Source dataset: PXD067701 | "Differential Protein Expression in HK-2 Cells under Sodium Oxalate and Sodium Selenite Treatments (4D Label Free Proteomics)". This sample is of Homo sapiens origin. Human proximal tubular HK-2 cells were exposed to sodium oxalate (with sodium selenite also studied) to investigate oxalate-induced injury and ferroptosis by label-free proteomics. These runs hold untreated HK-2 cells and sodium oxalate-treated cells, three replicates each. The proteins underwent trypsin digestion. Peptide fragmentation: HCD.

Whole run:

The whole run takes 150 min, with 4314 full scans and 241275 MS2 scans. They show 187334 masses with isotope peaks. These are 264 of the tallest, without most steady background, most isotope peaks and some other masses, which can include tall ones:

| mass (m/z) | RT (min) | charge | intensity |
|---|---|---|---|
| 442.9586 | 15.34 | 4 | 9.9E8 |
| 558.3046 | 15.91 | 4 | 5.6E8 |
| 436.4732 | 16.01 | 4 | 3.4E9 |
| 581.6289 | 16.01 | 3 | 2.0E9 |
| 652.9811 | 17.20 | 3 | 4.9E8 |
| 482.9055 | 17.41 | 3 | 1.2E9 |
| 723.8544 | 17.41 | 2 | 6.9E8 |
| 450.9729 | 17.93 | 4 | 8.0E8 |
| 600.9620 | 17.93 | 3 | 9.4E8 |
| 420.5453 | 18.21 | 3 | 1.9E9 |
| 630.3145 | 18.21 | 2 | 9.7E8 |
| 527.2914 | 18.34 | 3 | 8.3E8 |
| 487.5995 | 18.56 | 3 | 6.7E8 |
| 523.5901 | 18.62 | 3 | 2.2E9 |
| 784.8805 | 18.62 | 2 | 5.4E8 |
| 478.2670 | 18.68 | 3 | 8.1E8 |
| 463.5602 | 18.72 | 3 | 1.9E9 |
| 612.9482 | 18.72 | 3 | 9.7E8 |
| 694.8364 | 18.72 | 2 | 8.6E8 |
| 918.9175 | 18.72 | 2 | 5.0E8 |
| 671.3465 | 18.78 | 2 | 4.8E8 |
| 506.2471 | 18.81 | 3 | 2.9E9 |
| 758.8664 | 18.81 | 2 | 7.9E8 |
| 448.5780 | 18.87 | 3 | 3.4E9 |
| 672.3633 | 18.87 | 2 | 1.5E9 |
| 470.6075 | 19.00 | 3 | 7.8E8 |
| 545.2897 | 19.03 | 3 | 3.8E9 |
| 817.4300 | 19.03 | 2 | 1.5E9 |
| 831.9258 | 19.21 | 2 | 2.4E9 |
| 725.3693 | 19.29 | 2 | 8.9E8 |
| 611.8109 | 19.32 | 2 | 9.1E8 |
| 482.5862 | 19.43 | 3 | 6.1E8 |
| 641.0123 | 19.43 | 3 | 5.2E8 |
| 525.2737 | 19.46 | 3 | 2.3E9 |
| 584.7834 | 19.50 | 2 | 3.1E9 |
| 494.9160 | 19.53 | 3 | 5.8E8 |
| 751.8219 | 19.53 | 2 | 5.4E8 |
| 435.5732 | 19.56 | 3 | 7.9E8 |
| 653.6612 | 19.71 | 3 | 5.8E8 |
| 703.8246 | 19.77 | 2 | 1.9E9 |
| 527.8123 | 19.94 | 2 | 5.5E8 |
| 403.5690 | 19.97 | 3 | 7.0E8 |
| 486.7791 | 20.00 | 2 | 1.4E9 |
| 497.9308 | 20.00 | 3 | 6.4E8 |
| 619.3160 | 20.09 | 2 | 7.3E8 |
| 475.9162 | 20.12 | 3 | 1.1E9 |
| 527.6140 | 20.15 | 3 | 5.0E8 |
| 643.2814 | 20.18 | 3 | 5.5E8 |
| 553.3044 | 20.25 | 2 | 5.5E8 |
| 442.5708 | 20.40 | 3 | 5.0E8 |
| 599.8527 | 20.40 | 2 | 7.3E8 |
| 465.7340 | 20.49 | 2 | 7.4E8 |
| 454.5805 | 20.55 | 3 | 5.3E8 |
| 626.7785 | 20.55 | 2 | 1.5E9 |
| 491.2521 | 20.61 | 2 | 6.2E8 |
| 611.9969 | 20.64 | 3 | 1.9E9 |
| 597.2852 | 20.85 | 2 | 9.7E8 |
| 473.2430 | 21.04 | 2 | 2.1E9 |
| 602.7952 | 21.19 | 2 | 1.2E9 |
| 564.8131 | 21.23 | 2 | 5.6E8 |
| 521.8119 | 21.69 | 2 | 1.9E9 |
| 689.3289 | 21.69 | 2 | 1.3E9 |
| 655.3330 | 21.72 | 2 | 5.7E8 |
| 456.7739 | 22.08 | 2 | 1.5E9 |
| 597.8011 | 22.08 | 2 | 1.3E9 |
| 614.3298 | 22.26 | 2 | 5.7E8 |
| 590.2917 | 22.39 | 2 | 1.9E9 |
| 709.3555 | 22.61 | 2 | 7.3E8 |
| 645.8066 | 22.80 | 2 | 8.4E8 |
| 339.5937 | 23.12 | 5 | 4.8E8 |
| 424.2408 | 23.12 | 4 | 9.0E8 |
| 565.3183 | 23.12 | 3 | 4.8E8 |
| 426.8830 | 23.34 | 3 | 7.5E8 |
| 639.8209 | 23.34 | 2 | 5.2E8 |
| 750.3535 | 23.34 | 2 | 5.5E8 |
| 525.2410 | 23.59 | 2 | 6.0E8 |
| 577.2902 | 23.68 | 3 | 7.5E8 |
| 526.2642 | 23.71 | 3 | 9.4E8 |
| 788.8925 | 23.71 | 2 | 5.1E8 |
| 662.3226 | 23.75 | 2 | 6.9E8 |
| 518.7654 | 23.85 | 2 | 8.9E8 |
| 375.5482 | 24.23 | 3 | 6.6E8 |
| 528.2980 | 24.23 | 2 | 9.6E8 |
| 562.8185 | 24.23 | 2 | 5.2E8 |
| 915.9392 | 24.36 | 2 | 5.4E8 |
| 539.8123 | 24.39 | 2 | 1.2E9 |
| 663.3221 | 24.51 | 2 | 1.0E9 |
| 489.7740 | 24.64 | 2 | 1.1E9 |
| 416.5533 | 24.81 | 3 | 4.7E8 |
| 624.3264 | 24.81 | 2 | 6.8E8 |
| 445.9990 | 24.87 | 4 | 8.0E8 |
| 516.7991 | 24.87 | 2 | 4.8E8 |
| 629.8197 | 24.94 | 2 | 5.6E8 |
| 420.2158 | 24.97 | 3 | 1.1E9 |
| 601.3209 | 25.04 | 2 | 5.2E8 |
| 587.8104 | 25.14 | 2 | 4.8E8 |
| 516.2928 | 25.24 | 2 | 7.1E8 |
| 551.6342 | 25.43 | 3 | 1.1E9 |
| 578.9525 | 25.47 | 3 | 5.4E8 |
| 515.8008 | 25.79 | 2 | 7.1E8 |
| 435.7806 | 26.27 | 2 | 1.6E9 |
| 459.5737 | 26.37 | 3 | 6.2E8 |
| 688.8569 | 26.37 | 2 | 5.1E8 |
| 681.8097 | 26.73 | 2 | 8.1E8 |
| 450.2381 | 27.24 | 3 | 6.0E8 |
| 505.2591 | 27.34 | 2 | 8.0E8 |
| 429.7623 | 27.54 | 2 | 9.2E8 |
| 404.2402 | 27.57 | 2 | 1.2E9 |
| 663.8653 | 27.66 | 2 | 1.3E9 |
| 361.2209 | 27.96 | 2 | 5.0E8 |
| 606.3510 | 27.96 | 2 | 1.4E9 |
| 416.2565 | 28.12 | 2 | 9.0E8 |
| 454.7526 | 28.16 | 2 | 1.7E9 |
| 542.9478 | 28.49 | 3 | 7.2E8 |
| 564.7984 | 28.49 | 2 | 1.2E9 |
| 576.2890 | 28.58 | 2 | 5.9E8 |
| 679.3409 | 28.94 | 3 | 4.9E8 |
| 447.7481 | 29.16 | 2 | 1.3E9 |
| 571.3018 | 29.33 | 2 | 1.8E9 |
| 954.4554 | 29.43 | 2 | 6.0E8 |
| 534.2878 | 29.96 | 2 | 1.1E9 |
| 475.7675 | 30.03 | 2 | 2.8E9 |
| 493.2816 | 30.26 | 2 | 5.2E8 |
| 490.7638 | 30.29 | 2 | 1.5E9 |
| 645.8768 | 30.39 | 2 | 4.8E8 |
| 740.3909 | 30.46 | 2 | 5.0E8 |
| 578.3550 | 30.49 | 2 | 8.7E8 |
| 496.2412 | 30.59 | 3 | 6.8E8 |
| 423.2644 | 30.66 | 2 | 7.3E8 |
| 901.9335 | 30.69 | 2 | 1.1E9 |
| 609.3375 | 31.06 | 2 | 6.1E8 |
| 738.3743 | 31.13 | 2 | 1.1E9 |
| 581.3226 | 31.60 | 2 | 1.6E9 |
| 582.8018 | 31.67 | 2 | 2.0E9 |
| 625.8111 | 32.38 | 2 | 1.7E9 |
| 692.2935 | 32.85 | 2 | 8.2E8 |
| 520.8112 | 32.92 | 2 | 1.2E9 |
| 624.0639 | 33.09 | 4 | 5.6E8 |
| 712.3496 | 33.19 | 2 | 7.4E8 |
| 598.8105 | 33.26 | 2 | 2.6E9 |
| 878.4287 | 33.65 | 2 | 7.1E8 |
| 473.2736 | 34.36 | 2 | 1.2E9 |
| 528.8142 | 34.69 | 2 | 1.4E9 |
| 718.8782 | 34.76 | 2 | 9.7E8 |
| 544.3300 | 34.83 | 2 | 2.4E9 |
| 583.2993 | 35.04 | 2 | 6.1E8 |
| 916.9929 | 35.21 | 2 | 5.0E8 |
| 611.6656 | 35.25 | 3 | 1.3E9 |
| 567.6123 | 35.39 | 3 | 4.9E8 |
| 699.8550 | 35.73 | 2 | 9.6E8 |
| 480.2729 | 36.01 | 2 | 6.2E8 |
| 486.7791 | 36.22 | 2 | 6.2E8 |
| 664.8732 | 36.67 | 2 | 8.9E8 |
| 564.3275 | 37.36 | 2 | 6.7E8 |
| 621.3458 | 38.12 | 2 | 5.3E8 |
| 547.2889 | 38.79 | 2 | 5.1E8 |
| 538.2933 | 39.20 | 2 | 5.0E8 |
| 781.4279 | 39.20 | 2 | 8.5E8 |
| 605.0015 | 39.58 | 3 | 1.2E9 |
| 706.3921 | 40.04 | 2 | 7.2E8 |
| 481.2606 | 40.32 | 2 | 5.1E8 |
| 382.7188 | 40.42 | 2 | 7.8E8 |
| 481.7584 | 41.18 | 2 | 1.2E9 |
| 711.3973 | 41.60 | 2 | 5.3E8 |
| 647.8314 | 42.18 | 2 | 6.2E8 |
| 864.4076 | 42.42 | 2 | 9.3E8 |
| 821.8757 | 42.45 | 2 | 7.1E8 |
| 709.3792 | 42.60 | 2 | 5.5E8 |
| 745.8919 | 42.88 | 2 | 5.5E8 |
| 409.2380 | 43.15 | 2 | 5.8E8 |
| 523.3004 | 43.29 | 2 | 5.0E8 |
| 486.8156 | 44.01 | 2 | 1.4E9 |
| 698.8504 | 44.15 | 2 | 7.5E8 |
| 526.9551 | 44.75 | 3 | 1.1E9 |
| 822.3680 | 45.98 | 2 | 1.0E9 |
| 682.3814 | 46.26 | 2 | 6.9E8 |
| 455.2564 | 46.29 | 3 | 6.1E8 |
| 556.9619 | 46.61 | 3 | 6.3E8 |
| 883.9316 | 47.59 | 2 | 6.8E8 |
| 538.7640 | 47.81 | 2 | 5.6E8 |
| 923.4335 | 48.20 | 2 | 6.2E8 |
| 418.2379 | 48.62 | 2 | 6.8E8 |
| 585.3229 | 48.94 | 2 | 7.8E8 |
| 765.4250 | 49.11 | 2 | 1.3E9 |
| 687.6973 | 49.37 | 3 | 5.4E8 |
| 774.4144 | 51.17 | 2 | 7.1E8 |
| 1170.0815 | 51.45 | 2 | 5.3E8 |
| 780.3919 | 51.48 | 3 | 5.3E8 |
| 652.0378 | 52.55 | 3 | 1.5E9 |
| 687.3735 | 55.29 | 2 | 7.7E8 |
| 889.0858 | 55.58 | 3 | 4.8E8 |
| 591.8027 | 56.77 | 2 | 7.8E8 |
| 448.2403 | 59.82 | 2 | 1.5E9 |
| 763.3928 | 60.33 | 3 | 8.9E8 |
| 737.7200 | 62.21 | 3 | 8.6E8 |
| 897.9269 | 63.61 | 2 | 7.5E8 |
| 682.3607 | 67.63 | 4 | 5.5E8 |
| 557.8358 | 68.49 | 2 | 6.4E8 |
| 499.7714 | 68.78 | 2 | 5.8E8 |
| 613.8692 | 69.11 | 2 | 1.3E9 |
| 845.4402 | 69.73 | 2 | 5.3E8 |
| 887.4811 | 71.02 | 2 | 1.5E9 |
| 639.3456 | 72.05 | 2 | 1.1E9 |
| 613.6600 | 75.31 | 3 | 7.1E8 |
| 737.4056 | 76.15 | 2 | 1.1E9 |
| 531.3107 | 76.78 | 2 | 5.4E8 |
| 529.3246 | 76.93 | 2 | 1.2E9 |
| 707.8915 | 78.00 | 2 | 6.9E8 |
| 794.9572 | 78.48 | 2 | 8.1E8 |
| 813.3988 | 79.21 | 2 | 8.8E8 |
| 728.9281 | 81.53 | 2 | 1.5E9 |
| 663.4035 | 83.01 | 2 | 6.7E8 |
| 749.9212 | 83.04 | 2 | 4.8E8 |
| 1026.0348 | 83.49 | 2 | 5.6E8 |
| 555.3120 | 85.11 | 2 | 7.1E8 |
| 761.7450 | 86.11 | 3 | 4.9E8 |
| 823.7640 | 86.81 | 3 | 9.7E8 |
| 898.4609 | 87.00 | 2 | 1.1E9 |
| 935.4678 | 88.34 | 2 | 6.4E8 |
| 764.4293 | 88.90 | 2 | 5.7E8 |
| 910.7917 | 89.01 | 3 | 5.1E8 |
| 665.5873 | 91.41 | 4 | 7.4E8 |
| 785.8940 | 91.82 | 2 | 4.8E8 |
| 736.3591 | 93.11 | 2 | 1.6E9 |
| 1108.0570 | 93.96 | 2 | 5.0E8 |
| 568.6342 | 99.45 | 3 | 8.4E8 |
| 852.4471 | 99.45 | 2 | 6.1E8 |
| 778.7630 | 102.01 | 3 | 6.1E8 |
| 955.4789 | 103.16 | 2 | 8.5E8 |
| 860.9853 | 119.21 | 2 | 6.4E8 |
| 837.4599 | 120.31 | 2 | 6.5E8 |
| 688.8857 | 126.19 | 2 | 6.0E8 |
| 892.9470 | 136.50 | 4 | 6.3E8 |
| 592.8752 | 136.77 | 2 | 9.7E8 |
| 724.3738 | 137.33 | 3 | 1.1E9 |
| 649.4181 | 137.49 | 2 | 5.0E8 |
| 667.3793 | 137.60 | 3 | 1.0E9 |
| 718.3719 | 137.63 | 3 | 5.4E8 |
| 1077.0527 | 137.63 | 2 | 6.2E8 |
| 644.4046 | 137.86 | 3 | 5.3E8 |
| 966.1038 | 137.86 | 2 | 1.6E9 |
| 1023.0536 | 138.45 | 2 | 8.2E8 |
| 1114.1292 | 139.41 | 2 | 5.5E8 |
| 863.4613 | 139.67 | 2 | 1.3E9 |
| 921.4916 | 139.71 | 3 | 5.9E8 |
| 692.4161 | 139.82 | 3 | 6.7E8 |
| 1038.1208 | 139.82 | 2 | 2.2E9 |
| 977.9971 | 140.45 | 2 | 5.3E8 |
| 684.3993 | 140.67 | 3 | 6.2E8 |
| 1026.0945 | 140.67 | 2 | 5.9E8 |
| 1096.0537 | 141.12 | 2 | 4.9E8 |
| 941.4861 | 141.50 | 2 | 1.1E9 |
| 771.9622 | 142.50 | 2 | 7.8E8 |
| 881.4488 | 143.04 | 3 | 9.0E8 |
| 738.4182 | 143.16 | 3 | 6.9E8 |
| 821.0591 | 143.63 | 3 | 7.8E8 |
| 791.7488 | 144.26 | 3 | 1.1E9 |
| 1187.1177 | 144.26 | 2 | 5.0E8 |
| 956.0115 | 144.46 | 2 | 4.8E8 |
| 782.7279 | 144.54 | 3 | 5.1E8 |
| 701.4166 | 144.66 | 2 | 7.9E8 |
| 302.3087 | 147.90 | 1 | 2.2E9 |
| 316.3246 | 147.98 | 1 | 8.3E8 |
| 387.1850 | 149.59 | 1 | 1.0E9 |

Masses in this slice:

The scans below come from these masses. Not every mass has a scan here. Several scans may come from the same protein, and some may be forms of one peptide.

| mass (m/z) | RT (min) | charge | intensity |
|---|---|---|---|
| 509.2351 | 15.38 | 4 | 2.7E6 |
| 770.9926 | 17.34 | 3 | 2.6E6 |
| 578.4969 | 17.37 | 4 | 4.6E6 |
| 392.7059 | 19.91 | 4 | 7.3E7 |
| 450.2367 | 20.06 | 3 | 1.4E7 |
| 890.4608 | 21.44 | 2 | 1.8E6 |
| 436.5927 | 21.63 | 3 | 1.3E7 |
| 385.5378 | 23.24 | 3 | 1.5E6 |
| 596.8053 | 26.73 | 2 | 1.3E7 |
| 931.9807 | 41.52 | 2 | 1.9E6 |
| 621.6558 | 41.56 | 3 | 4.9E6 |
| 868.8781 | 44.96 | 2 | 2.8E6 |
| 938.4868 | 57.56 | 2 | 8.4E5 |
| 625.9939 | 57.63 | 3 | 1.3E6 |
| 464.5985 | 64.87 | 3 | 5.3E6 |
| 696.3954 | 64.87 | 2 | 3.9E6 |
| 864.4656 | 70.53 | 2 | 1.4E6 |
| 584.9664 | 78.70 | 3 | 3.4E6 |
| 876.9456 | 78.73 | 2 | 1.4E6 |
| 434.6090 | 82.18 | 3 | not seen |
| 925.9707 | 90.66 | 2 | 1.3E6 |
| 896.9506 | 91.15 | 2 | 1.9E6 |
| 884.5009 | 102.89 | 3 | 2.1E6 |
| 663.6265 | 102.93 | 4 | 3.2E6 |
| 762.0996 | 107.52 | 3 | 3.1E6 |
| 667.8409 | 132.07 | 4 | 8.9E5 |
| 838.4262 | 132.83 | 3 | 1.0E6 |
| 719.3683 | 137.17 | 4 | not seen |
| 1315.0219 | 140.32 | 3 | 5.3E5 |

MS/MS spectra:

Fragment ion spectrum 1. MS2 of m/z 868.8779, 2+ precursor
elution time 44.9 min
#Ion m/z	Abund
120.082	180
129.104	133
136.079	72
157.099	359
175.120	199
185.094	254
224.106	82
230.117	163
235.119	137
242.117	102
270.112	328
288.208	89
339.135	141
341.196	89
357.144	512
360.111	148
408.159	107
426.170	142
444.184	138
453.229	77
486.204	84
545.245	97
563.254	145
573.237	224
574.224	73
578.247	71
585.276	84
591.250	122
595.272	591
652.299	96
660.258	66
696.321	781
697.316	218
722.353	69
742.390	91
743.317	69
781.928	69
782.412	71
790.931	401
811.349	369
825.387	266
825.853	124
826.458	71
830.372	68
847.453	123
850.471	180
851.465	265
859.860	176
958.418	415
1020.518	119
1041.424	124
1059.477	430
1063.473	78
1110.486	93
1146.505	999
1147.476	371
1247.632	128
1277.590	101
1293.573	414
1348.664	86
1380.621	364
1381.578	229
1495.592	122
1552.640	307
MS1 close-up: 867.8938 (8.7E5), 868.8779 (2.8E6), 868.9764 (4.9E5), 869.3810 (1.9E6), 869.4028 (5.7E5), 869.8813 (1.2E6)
Peak annotations: 120.08 is immonium F; 136.08 is immonium Y; 157.10 is a2; 175.12 is y1; 185.09 is b2; 224.11 is b3-H2O; 242.12 is b3; 270.11 is int PGD; 339.14 is b4-H2O; 357.14 is b4; 426.17 is b5-H2O; 444.18 is b5; 563.25 is a6; 573.24 is b6-H2O; 578.25 is y4-NH3; 591.25 is b6; 595.27 is y4; 660.26 is b7-H2O; 696.32 is y5; 811.35 is y6; 859.86 is precursor-H2O^2; 958.42 is y7; 1041.42 is b10; 1059.48 is y8; 1146.51 is y9; 1293.57 is y10; 1380.62 is y11; 1552.64 is y13
Putative IDs:
  SPGDSFSTFDTPYC(+57.02)R (99%)

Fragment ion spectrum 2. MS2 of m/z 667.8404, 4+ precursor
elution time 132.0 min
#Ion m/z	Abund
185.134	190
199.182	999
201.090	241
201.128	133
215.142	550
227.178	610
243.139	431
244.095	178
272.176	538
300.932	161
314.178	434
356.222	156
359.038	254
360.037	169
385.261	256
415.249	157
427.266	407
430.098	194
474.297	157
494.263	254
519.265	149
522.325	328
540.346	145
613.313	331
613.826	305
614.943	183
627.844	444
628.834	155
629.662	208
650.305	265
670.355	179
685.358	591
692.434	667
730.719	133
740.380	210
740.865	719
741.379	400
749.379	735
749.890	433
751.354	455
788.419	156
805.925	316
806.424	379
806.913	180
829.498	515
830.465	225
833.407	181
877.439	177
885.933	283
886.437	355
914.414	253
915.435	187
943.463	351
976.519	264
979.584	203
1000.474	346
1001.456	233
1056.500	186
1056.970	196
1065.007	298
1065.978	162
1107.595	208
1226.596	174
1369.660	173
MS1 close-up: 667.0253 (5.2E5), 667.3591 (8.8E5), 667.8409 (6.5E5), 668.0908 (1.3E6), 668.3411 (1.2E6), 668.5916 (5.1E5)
Peak annotations: 199.18 is a2; 201.09 is int EA; 215.14 is int LE-CO; 227.18 is b2; 243.14 is int LE; 244.10 is int EN; 272.18 is y2; 356.22 is b3; 385.26 is y3; 415.25 is y7^2; 427.27 is b4; 522.33 is y4; 540.35 is b5; 627.84 is y10^2; 685.36 is y11^2; 692.43 is y6; 740.38 is y12-H2O^2; 740.87 is y12-NH3^2; 749.38 is y12^2; 805.93 is y13^2; 806.42 is y13^2 13C; 829.50 is y7; 877.44 is y14-NH3^2; 885.93 is y14^2; 886.44 is y14^2 13C; 943.46 is y15^2; 1000.47 is y16^2; 1056.50 is y17-NH3^2; 1065.01 is y17^2; 1107.60 is y9; 1369.66 is y11
Putative IDs:
  ILEAIENDC(+57.02)IQDFMFHGIHLPR (99%)

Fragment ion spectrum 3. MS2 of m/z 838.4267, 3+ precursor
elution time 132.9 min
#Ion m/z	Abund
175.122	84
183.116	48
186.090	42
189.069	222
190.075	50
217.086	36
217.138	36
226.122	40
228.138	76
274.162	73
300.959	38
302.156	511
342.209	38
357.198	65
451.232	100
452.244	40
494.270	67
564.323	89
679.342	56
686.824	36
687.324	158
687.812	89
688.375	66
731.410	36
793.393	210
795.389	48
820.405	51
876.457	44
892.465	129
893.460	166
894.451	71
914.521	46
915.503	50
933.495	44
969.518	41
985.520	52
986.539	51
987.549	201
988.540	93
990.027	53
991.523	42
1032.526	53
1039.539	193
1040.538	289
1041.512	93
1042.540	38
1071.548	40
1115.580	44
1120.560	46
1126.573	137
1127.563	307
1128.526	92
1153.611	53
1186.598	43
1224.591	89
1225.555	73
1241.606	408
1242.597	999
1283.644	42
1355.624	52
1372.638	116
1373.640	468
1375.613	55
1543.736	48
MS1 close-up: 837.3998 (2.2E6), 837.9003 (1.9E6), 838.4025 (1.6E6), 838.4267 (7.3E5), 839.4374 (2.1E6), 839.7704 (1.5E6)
Peak annotations: 175.12 is y1; 189.07 is b2; 494.27 is y9^2; 687.32 is y12^2; 793.39 is b7; 892.47 is b8; 969.52 is y9-H2O; 1032.53 is b19-H2O^2; 1039.54 is b9; 1041.51 is b19^2; 1373.64 is y12
Putative IDs:
  GMEKSLFVFTQEEVQASGLQER (90%)

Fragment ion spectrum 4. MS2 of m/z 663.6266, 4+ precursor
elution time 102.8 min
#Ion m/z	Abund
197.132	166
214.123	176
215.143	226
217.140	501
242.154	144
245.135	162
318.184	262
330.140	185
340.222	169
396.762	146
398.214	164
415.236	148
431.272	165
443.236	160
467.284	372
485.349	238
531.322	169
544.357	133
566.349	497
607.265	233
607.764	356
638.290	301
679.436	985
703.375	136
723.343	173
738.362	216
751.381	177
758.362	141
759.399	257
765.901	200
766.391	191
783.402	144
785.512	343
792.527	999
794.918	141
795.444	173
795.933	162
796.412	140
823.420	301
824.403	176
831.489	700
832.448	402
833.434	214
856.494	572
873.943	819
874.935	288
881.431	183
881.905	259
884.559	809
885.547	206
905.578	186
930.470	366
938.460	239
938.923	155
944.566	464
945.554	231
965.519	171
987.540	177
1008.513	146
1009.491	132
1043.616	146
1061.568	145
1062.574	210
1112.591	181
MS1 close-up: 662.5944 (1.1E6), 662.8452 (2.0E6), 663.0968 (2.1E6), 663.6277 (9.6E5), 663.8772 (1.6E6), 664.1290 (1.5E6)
Peak annotations: 340.22 is b6^2; 396.76 is b7^2; 443.24 is int MTPL; 467.28 is b4; 485.35 is y4; 566.35 is b5; 679.44 is b6; 765.90 is y14^2; 792.53 is b7; 795.93 is b14-H2O^2; 796.41 is b14-NH3^2; 823.42 is y15^2; 831.49 is y8; 832.45 is y23^3; 873.94 is y16^2; 905.58 is b8; 930.47 is y17^2; 944.57 is y9; 1043.62 is y10
Putative IDs:
  RPNVVLLLTDDQDEVLGGMTPLKK (90%)

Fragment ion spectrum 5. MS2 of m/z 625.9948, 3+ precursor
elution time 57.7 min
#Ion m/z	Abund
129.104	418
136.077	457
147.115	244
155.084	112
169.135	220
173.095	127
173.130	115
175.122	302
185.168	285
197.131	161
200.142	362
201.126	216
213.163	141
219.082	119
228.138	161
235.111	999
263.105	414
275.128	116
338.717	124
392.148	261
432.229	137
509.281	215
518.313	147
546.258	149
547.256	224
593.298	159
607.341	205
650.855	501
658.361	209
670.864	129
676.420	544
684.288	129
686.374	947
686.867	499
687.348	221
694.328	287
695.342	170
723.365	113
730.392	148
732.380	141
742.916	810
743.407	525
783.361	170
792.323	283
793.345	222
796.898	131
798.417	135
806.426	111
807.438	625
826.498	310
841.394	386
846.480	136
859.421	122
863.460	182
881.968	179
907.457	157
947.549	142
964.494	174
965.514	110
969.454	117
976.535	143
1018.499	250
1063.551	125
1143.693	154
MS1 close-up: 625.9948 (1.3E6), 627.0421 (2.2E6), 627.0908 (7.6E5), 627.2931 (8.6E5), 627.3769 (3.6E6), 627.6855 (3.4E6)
Peak annotations: 175.12 is y1; 235.11 is a2; 263.11 is b2; 392.15 is b3; 518.31 is y4; 607.34 is y10^2; 650.86 is y11^2; 686.37 is y12^2; 730.39 is y6; 742.92 is y13^2; 798.42 is y14-H2O^2; 807.44 is y14^2
Putative IDs:
  DFELASAQQRPDMVLR (90%)
Probable co-eluting peptide: HHGDVMDLQFFDQER/3 at m/z 625.29, with 275.13 is b2; 432.23 is y3; 547.26 is y4; 694.33 is y5; 792.32 is b7; 841.39 is y6; 969.45 is y7

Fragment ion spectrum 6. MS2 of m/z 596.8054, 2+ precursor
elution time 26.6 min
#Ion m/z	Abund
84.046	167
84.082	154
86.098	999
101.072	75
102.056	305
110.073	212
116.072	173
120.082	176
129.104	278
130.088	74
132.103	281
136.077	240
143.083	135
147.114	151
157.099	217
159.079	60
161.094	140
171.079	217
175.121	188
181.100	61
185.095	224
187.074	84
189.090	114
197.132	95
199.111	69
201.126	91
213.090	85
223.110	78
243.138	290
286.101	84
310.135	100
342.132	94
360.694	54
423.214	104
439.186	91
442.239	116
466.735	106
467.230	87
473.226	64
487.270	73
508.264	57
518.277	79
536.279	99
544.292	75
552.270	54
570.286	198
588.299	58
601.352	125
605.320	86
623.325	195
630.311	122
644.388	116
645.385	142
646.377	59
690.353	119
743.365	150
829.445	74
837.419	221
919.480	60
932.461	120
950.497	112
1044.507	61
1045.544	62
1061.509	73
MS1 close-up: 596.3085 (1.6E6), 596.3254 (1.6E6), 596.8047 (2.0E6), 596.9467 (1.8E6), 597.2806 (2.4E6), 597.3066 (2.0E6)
Peak annotations: 84.05 is immonium E-H2O; 86.10 is immonium L/I; 102.06 is immonium E; 110.07 is immonium H; 132.10 is y1; 157.10 is a2; 185.10 is b2; 243.14 is y2-H2O; 342.13 is int PDE; 360.69 is b7^2; 439.19 is int PPDE; 466.74 is b9^2; 473.23 is y4; 518.28 is b5-H2O; 544.29 is y10-H2O^2; 552.27 is y5-H2O; 570.29 is y5; 588.30 is precursor-NH3^2; 605.32 is b6-H2O; 623.33 is b6; 932.46 is b9; 1061.51 is b10
Putative IDs:
  SPLTHSPPDEL (99%)

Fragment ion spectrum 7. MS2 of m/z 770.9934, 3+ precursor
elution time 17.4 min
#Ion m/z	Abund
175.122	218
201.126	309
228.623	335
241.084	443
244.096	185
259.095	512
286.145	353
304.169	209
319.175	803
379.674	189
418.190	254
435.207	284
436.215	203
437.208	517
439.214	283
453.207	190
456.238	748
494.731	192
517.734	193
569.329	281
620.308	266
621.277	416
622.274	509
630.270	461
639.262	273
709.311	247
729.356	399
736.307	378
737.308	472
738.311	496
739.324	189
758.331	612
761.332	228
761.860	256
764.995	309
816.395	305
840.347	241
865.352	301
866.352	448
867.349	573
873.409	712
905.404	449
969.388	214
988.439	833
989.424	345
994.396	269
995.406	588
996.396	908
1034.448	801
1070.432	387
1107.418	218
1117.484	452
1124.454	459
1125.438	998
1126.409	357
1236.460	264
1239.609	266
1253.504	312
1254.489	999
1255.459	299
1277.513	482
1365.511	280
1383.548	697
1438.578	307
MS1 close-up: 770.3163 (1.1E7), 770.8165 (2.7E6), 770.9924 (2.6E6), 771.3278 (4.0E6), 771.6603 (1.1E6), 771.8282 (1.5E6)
Peak annotations: 175.12 is y1; 228.62 is y4^2; 319.18 is y3; 379.67 is b6^2; 418.19 is b3; 437.21 is y8^2; 439.21 is y4-NH3; 453.21 is b7^2; 456.24 is y4; 494.73 is y9^2; 517.73 is b8^2; 569.33 is y5; 630.27 is b5; 639.26 is y11^2; 729.36 is y6; 737.31 is y18^3; 758.33 is b6; 765.00 is precursor-H2O^3; 816.40 is y7; 873.41 is y8; 905.40 is b7; 988.44 is y9; 1034.45 is b8; 1117.48 is y10; 1277.51 is y11
Putative IDs:
  TC(+57.02)RPDQFEC(+57.02)EDGSC(+57.02)IHGSR (99%)

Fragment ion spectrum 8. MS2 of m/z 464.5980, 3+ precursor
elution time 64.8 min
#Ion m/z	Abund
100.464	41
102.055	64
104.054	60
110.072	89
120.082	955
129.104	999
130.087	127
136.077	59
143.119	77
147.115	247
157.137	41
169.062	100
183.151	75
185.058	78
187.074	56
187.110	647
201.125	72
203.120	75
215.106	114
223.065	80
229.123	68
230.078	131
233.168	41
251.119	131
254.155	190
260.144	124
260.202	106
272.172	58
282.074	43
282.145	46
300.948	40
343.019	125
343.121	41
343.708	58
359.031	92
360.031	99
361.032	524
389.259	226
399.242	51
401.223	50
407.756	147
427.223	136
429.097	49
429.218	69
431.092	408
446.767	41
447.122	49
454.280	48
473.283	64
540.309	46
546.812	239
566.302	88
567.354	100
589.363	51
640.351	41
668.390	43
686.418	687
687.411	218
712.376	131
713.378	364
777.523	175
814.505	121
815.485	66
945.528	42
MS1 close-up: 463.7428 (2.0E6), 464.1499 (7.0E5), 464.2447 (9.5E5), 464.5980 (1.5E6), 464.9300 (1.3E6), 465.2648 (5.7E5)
Peak annotations: 102.06 is a1; 104.05 is immonium M; 120.08 is immonium F; 129.10 is y1-H2O; 130.09 is y1-NH3; 147.12 is y1; 169.06 is b2-H2O; 187.07 is b2; 260.20 is y2; 282.15 is b3-H2O; 343.71 is y6^2; 399.24 is y7-NH3^2; 407.76 is y7^2; 427.22 is int PSEL; 429.22 is b4-H2O; 473.28 is y8^2; 540.31 is int PSELL; 546.81 is y9^2; 589.36 is y5; 668.39 is y6-H2O; 686.42 is y6; 814.51 is y7; 945.53 is y8
Putative IDs:
  EGIFMKPSELLK (99%)

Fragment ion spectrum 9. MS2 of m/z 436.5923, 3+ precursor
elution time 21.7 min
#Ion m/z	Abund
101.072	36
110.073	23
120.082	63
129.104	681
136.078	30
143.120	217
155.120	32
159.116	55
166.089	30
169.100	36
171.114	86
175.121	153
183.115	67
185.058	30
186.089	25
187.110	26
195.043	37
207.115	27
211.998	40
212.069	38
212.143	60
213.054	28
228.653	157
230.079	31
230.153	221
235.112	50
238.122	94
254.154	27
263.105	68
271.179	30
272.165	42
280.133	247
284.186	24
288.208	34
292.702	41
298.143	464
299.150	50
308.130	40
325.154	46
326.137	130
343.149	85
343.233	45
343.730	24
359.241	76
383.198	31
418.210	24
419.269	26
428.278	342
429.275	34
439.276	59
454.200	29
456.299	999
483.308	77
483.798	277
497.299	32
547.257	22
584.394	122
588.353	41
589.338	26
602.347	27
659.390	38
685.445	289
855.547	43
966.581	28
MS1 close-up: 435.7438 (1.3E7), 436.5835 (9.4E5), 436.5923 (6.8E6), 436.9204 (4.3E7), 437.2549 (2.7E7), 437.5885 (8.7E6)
Peak annotations: 169.10 is b2; 175.12 is y1; 228.65 is y4^2; 271.18 is y2-NH3; 284.19 is y5-NH3^2; 288.21 is y2; 292.70 is y5^2; 439.28 is y4-NH3; 456.30 is y4; 584.39 is y5
Putative IDs:
  APGESPKGKAPLR (80%)
  APGESPKGKPALR (10%)
These differ by one swap of neighbours.

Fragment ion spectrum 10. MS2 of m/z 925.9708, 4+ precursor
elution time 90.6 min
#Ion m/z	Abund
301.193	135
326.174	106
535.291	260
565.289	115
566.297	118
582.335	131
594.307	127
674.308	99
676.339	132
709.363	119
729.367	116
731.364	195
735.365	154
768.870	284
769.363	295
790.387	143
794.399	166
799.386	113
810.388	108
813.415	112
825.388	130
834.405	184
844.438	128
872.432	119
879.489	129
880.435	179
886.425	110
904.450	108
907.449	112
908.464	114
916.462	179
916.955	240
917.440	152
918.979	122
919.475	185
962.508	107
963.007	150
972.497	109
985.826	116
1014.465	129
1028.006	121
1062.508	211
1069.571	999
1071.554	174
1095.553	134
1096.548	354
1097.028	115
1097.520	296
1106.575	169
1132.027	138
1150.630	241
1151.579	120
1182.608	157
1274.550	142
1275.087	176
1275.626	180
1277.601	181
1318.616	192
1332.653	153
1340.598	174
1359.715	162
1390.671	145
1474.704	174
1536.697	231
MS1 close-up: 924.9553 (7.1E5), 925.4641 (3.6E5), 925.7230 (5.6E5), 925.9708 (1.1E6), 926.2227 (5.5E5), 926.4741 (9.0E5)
Peak annotations: 535.29 is y9^2; 566.30 is b5-NH3; 729.37 is b6-NH3; 731.36 is y6; 844.44 is y7; 886.43 is b8-H2O; 904.45 is b8; 918.98 is y16^2; 919.48 is y16^2 13C; 962.51 is y17^2; 963.01 is y17^2 13C; 972.50 is y8; 1028.01 is y18^2; 1069.57 is y9; 1096.55 is y19^2
Putative IDs:
  QILNNYSAQFSLEHMSPDQADKLPQLQGEIER picked at isotope +1 (85%)

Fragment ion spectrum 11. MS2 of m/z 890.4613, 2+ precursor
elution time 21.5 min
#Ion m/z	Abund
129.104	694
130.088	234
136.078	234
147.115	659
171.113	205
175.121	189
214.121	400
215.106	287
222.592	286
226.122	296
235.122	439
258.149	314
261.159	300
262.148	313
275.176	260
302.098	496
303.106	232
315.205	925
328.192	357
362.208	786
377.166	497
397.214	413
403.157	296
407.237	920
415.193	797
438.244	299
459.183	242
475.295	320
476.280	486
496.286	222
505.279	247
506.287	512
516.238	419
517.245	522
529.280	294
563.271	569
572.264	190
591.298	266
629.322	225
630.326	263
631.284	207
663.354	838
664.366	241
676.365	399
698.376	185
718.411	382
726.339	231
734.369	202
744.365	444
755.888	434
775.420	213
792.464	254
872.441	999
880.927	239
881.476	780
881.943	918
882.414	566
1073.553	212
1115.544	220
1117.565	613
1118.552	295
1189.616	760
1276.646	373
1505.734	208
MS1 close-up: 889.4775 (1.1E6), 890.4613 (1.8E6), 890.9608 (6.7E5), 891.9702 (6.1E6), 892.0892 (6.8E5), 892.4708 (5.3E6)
Peak annotations: 129.10 is y1-H2O; 130.09 is y1-NH3; 136.08 is immonium Y; 147.12 is y1; 171.11 is a2; 258.15 is y2-NH3; 275.18 is y2; 438.24 is y3; 517.25 is int PQYQ; 591.30 is b6; 663.35 is y5; 744.37 is b14-H2O^2; 755.89 is y13^2; 881.94 is precursor-NH3^2; 1117.57 is b11; 1189.62 is y10; 1276.65 is y11; 1505.73 is b14
Putative IDs:
  TPAPHSPWTAAPQYQK (90%)

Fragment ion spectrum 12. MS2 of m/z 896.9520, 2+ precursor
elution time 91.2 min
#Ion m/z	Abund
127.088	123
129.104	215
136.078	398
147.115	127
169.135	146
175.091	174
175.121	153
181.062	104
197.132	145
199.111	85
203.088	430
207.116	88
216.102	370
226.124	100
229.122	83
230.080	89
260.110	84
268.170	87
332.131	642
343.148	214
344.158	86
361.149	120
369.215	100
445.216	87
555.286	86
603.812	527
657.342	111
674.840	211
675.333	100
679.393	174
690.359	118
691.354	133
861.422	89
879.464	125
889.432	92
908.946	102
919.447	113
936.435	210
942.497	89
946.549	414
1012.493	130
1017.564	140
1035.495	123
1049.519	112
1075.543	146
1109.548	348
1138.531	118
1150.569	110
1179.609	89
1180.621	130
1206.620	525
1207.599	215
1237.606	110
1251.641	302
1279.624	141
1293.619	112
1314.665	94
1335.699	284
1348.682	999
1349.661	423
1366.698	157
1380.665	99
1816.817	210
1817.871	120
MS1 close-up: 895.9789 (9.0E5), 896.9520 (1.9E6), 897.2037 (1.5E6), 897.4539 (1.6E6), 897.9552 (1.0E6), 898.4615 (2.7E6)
Peak annotations: 129.10 is y1-H2O; 147.12 is y1; 175.09 is a2; 203.09 is b2; 332.13 is b3; 445.22 is b4; 674.84 is y11^2; 861.42 is y14^2; 936.44 is y7; 1049.52 is y8; 1150.57 is y9; 1348.68 is y11
Putative IDs:
  AMEIPTTIQC(+57.02)DLC(+57.02)LK (99%)

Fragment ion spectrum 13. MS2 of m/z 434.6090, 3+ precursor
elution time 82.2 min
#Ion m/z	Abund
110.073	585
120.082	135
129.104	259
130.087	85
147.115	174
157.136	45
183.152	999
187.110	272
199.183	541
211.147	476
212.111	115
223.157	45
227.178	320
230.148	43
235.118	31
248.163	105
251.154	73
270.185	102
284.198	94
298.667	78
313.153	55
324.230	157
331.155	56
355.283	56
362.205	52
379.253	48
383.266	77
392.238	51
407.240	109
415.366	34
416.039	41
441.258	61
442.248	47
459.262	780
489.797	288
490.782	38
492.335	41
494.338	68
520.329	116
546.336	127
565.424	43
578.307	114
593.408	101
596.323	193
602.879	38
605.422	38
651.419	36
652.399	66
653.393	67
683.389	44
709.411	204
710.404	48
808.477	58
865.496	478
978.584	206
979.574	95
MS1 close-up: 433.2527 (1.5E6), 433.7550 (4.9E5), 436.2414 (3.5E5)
Peak annotations: 110.07 is immonium H; 129.10 is y1-H2O; 130.09 is y1-NH3; 147.12 is y1; 183.15 is a2; 199.18 is int LL-CO; 211.15 is b2; 223.16 is int LH-CO; 227.18 is int LL; 230.15 is y2-H2O; 248.16 is y2; 251.15 is int LH; 270.19 is int LGV; 284.20 is int LLG; 298.67 is y5^2; 313.15 is int PNT; 324.23 is b3; 362.21 is y3; 383.27 is int LLGV; 441.26 is y4-H2O; 459.26 is y4; 489.80 is y9^2; 494.34 is b5; 546.34 is y10^2; 578.31 is y5-H2O; 593.41 is b6; 596.32 is y5; 602.88 is y11^2; 709.41 is y6; 808.48 is y7; 865.50 is y8; 978.58 is y9
Putative IDs:
  PLLLGVLHPNTK (99%)

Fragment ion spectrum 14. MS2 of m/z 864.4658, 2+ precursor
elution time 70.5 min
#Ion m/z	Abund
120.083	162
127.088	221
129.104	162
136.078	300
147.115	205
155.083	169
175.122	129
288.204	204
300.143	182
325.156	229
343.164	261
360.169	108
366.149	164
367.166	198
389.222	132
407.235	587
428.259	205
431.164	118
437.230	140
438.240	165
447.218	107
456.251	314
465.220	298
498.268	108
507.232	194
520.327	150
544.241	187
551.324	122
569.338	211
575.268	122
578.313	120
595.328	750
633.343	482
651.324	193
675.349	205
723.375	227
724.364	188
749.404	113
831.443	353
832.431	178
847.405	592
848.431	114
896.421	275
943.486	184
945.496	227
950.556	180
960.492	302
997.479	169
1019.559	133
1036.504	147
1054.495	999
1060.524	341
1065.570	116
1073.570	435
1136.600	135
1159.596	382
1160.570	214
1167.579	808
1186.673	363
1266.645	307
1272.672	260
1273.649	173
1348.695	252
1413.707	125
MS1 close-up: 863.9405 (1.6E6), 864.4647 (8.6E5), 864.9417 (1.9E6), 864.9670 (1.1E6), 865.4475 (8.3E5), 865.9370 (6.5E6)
Peak annotations: 120.08 is immonium F; 129.10 is y1-H2O; 147.12 is y1; 325.16 is b4-H2O; 343.16 is b4; 389.22 is y4; 428.26 is a5; 438.24 is b5-H2O; 456.25 is b5; 551.32 is b6-H2O; 569.34 is b6; 633.34 is y6; 831.44 is y8; 945.50 is y9; 1060.52 is y10; 1159.60 is y11; 1272.67 is y12
Putative IDs:
  SPSALLVDNPTPFGNAK (99%)

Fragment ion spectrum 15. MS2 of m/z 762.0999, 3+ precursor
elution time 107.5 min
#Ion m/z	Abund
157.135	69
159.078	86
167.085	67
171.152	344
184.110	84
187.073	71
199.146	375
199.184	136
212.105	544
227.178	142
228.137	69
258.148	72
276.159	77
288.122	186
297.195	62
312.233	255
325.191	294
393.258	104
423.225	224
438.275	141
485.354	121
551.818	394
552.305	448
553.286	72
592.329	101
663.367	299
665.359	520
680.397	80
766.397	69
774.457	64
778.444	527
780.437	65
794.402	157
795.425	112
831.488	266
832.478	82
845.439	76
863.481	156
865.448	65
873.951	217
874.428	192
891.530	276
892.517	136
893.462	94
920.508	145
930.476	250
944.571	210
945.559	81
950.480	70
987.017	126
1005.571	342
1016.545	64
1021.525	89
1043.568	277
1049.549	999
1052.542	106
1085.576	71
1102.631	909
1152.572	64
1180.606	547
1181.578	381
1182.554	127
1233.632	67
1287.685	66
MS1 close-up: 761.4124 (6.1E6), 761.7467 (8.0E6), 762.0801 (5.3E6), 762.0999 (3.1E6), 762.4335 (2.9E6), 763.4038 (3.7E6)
Compared with scan 4, this peptide measures about 367.20 Da lighter. The peaks in common include that scan's y4, y8, y9, y16^2 and y17^2. Shifted by that mass: that scan's b5 to 199.15 (b2 here), b6 to 312.23 (b3 here).
Peak annotations: 171.15 is a2; 199.15 is b2; 312.23 is b3; 485.35 is y4; 774.46 is y7; 831.49 is y8; 873.95 is y16^2; 930.48 is y17^2; 944.57 is y9; 987.02 is y18^2; 1043.57 is y19^2; 1287.69 is y12
Putative IDs:
  VVLLLTDDQDEVLGGMTPLKK (90%)

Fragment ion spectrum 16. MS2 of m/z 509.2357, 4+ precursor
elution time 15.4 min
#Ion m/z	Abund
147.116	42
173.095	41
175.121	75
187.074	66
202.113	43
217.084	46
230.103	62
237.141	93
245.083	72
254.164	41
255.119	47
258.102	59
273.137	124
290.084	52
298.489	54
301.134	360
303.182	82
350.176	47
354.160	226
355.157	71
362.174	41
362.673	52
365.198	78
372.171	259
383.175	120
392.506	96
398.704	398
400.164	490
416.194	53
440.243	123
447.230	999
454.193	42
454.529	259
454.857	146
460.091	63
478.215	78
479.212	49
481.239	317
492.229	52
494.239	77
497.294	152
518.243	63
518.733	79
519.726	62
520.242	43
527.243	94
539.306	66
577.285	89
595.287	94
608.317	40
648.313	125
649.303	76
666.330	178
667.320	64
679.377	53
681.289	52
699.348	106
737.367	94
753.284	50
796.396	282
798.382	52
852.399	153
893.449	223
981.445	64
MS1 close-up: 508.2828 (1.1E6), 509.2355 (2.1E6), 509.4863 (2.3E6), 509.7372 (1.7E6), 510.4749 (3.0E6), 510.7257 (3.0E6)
Peak annotations: 173.10 is int TA; 175.12 is y1; 187.07 is int AD; 237.14 is b2; 290.08 is int EC(+57.02); 298.49 is y8^3; 303.18 is y3; 350.18 is y6^2; 365.20 is b3; 398.70 is y7^2; 440.24 is y4; 447.23 is y8^2; 454.19 is int C(+57.02)VHG; 494.24 is b4; 518.73 is y9-NH3^2; 527.24 is y9^2; 539.31 is y5; 577.29 is b5-H2O; 595.29 is b5; 648.31 is b6-H2O; 649.30 is b6-NH3; 666.33 is b6; 699.35 is y6; 737.37 is b7; 796.40 is y7; 852.40 is b8; 893.45 is y8; 981.45 is b9
Putative IDs:
  VHQETAADEC(+57.02)PPC(+57.02)VHGAR (99%)

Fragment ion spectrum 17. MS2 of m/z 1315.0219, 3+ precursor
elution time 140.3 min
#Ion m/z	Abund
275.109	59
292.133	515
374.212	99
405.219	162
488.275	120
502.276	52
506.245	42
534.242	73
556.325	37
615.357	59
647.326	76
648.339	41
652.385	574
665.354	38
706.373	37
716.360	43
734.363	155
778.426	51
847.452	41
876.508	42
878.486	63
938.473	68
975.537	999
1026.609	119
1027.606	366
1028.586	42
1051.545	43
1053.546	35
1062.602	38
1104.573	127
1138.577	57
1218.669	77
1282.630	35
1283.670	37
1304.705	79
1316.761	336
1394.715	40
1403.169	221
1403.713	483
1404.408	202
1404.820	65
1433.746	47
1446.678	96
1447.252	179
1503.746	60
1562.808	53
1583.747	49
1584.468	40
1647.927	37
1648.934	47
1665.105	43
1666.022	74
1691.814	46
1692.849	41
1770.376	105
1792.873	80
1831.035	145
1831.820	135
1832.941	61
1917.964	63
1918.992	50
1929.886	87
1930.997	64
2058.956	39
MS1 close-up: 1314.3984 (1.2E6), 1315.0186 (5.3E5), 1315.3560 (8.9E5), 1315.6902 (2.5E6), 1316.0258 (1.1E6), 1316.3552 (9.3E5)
Peak annotations: 275.11 is b2-NH3; 292.13 is b2; 374.21 is int PIY; 405.22 is b3; 488.28 is y9^2; 502.28 is b4; 534.24 is int PIYC(+57.02); 615.36 is b5; 647.33 is int PIYC(+57.02)L; 652.39 is y6; 734.36 is int PIYC(+57.02)LS; 778.43 is b6; 878.49 is y8; 938.47 is b7; 975.54 is y9; 1051.55 is b8; 1104.57 is y10; 1138.58 is b9; 1304.71 is y12; 1394.72 is y25-NH3^2; 1433.75 is y13; 1562.81 is y14; 1691.81 is y15; 1792.87 is y16; 2058.96 is y18
Putative IDs:
  YQLPIYC(+57.02)LSPPVNLLLEHTEEESLEPPEPPPSVR (99%)

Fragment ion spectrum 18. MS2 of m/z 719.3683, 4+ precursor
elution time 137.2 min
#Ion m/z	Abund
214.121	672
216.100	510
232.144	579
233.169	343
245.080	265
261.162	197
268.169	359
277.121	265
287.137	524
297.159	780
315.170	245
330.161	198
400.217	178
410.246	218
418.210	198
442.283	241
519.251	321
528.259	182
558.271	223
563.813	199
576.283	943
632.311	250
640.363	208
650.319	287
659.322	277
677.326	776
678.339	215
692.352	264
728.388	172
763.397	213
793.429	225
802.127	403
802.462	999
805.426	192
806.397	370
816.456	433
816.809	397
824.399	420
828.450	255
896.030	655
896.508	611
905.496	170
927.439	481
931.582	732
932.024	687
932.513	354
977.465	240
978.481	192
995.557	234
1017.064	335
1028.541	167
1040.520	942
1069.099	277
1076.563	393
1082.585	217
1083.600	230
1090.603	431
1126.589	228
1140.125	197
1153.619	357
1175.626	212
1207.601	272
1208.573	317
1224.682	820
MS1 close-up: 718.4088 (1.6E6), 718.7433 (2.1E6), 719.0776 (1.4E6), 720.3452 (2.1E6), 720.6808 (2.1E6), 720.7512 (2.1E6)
Peak annotations: 232.14 is y2; 233.17 is a2; 261.16 is b2; 330.16 is y7-H2O^2; 418.21 is y4; 519.25 is y5; 558.27 is y6-H2O; 576.28 is y6; 632.31 is b5; 659.32 is y7-H2O; 677.33 is y7; 806.40 is y8-H2O; 824.40 is y8; 978.48 is y19-H2O^2; 1208.57 is y12-H2O
Putative IDs:
  LFENQLVGPESIAHIGDVMFTGTADGR (90%)

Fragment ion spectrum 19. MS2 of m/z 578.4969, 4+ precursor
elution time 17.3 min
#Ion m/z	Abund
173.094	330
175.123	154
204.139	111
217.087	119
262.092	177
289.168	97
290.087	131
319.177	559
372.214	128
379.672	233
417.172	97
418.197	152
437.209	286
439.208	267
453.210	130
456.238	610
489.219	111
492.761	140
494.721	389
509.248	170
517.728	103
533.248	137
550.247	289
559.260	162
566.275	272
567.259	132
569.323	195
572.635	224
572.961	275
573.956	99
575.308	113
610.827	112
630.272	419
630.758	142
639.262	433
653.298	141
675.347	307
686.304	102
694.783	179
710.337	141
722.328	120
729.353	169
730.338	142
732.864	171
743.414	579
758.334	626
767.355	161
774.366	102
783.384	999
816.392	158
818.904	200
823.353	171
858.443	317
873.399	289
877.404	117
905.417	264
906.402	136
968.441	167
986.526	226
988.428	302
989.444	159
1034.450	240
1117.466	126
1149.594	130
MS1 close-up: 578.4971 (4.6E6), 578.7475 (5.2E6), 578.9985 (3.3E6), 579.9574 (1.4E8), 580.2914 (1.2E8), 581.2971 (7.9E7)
Same neutral mass as scan 7, at another charge and at about the same time. The peaks in common include scan 7's y6, y7, y8, y8^2, y9, y9^2, y10 and y11^2.
Peak annotations: 175.12 is y1; 262.09 is b2; 319.18 is y3; 379.67 is b6^2; 418.20 is b3; 437.21 is y8^2; 439.21 is y4-NH3; 453.21 is b7^2; 456.24 is y4; 494.72 is y9^2; 517.73 is b8^2; 550.25 is y10-H2O^2; 569.32 is y5; 630.27 is b5; 630.76 is y11-NH3^2; 639.26 is y11^2; 694.78 is y12-H2O^2; 729.35 is y6; 730.34 is a6; 758.33 is b6; 816.39 is y7; 873.40 is y8; 877.40 is a7; 905.42 is b7; 988.43 is y9; 1034.45 is b8; 1117.47 is y10
Putative IDs:
  TC(+57.02)RPDQFEC(+57.02)EDGSC(+57.02)IHGSR (99%)

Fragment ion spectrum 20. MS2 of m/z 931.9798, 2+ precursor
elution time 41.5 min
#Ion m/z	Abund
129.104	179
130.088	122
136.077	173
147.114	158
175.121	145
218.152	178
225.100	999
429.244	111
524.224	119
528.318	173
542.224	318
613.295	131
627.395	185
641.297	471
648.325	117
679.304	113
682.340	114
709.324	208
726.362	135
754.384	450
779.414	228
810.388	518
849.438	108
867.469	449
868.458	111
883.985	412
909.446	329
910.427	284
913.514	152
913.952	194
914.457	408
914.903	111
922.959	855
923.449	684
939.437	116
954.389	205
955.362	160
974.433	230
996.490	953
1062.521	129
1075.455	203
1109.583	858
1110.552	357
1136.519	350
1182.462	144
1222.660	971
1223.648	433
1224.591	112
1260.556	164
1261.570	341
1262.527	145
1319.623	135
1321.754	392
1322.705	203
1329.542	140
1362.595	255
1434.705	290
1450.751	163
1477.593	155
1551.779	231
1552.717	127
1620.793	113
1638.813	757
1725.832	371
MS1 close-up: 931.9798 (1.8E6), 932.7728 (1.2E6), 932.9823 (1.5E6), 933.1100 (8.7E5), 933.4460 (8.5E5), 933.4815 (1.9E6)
Peak annotations: 136.08 is immonium Y; 175.12 is y1; 225.10 is b2; 524.22 is b5-H2O; 542.22 is b5; 613.30 is a6; 641.30 is b6; 709.32 is y6; 726.36 is b14-NH3^2; 754.38 is b7; 810.39 is y7; 849.44 is b8-H2O; 867.47 is b8; 909.45 is y8; 922.96 is precursor-H2O^2; 923.45 is precursor-NH3^2; 996.49 is y9; 1109.58 is y10; 1222.66 is y11; 1450.75 is y13; 1551.78 is y14; 1620.79 is y15-H2O; 1638.81 is y15; 1725.83 is y16
Putative IDs:
  HSSTEVLLSVTGEQYGR (99%)

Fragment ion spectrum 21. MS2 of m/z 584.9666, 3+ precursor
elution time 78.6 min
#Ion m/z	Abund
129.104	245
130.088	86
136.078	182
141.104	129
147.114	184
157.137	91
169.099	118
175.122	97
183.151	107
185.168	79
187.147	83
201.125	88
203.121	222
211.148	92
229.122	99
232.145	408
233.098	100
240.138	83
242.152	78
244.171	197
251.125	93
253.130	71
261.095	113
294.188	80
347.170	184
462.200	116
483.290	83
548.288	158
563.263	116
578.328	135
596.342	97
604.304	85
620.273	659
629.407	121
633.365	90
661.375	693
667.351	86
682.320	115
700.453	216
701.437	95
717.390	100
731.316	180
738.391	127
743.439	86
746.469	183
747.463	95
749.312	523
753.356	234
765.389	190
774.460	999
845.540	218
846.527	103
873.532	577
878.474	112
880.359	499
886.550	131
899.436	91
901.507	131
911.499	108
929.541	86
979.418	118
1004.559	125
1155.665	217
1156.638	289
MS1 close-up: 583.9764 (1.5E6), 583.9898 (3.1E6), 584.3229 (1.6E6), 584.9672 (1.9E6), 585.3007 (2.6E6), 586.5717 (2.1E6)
Peak annotations: 136.08 is immonium Y; 175.12 is y1; 232.15 is y2; 233.10 is int ME-CO; 261.10 is int ME; 347.17 is y3; 462.20 is y4; 548.29 is b4; 620.27 is y6; 661.38 is b5; 731.32 is y7-H2O; 746.47 is a6; 749.31 is y7; 774.46 is b6; 845.54 is a7; 873.53 is b7; 880.36 is y8; 979.42 is y9; 1004.56 is b8
Putative IDs:
  RDYLLLVMEGTDDGR (99%)

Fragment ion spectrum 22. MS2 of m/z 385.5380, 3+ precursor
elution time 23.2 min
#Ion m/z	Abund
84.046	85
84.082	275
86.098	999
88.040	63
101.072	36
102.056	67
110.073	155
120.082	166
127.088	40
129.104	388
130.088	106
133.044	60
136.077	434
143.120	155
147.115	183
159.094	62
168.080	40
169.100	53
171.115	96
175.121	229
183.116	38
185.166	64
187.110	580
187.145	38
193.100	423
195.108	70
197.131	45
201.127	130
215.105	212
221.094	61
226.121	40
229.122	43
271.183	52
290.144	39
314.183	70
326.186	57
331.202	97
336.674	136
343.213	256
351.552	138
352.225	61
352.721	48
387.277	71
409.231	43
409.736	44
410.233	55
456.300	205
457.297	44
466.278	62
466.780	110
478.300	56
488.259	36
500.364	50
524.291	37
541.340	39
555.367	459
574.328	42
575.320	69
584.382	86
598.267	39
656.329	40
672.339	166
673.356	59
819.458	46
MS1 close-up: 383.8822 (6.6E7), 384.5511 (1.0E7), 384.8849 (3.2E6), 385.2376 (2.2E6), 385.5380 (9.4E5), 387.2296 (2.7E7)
Peak annotations: none made
Putative IDs: not identified

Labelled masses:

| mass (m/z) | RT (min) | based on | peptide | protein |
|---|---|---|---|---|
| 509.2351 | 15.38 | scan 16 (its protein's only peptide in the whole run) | VHQETAADEC(+57.02)PPC(+57.02)VHGAR | COL16A1 (rests on one peptide) |
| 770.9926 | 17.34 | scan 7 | TC(+57.02)RPDQFEC(+57.02)EDGSC(+57.02)IHGSR | VLDLR |
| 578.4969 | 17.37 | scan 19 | TC(+57.02)RPDQFEC(+57.02)EDGSC(+57.02)IHGSR | VLDLR |
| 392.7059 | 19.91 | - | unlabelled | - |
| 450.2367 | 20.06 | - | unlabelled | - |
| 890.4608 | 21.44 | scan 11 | TPAPHSPWTAAPQYQK | GNS |
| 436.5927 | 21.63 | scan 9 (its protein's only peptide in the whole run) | APGESPKGKAPLR (uncertain) | ALPK3, if the peptide is right (rests on one peptide) |
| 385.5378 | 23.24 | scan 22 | unlabelled | - |
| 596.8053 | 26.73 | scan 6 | SPLTHSPPDEL | CNPY3 |
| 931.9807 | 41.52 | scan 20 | HSSTEVLLSVTGEQYGR | SDF2 |
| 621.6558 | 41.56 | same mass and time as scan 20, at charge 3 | HSSTEVLLSVTGEQYGR | SDF2 |
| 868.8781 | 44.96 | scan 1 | SPGDSFSTFDTPYC(+57.02)R | NIT2 |
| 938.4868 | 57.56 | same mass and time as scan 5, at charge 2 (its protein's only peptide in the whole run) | DFELASAQQRPDMVLR | TBC1D20 (rests on one peptide) |
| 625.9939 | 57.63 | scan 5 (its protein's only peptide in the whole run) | DFELASAQQRPDMVLR | TBC1D20 (rests on one peptide) |
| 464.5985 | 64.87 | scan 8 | EGIFMKPSELLK | SDF2 |
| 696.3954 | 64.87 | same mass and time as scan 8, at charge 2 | EGIFMKPSELLK | SDF2 |
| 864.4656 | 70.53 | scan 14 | SPSALLVDNPTPFGNAK | SH3BP4 |
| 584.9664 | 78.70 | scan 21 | RDYLLLVMEGTDDGR | APMAP |
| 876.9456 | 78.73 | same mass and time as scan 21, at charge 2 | RDYLLLVMEGTDDGR | APMAP |
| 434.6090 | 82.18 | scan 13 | PLLLGVLHPNTK | APMAP |
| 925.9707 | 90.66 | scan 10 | QILNNYSAQFSLEHMSPDQADKLPQLQGEIER picked at isotope +1 | SYNE2 |
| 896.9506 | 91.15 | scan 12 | AMEIPTTIQC(+57.02)DLC(+57.02)LK | MORC2 |
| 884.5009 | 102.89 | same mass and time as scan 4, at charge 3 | RPNVVLLLTDDQDEVLGGMTPLKK | GNS |
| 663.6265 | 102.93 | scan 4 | RPNVVLLLTDDQDEVLGGMTPLKK | GNS |
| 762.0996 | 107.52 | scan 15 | VVLLLTDDQDEVLGGMTPLKK | GNS |
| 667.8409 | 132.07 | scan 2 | ILEAIENDC(+57.02)IQDFMFHGIHLPR | NCAPG2 |
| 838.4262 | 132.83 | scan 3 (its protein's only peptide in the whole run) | GMEKSLFVFTQEEVQASGLQER | NOD1 (rests on one peptide) |
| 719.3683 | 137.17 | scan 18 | LFENQLVGPESIAHIGDVMFTGTADGR | APMAP |
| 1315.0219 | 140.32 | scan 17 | YQLPIYC(+57.02)LSPPVNLLLEHTEEESLEPPEPPPSVR | UBTD1 |

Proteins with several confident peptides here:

- Scans 4, 11 and 15: 3 peptides of N-acetylglucosamine-6-sulfatase (GNS, P15586). These scans cover residues 46-69 and 231-246 of its 552 residues.
- Scans 8 and 20: 2 peptides of Stromal cell-derived factor 2 (SDF2, Q99470). These scans cover residues 152-168 and 192-203 of its 211 residues.
- Scans 13, 18 and 21: 3 peptides of Adipocyte plasma membrane-associated protein (APMAP, Q9HDC9). These scans cover residues 76-87, 94-120 and 224-238 of its 416 residues.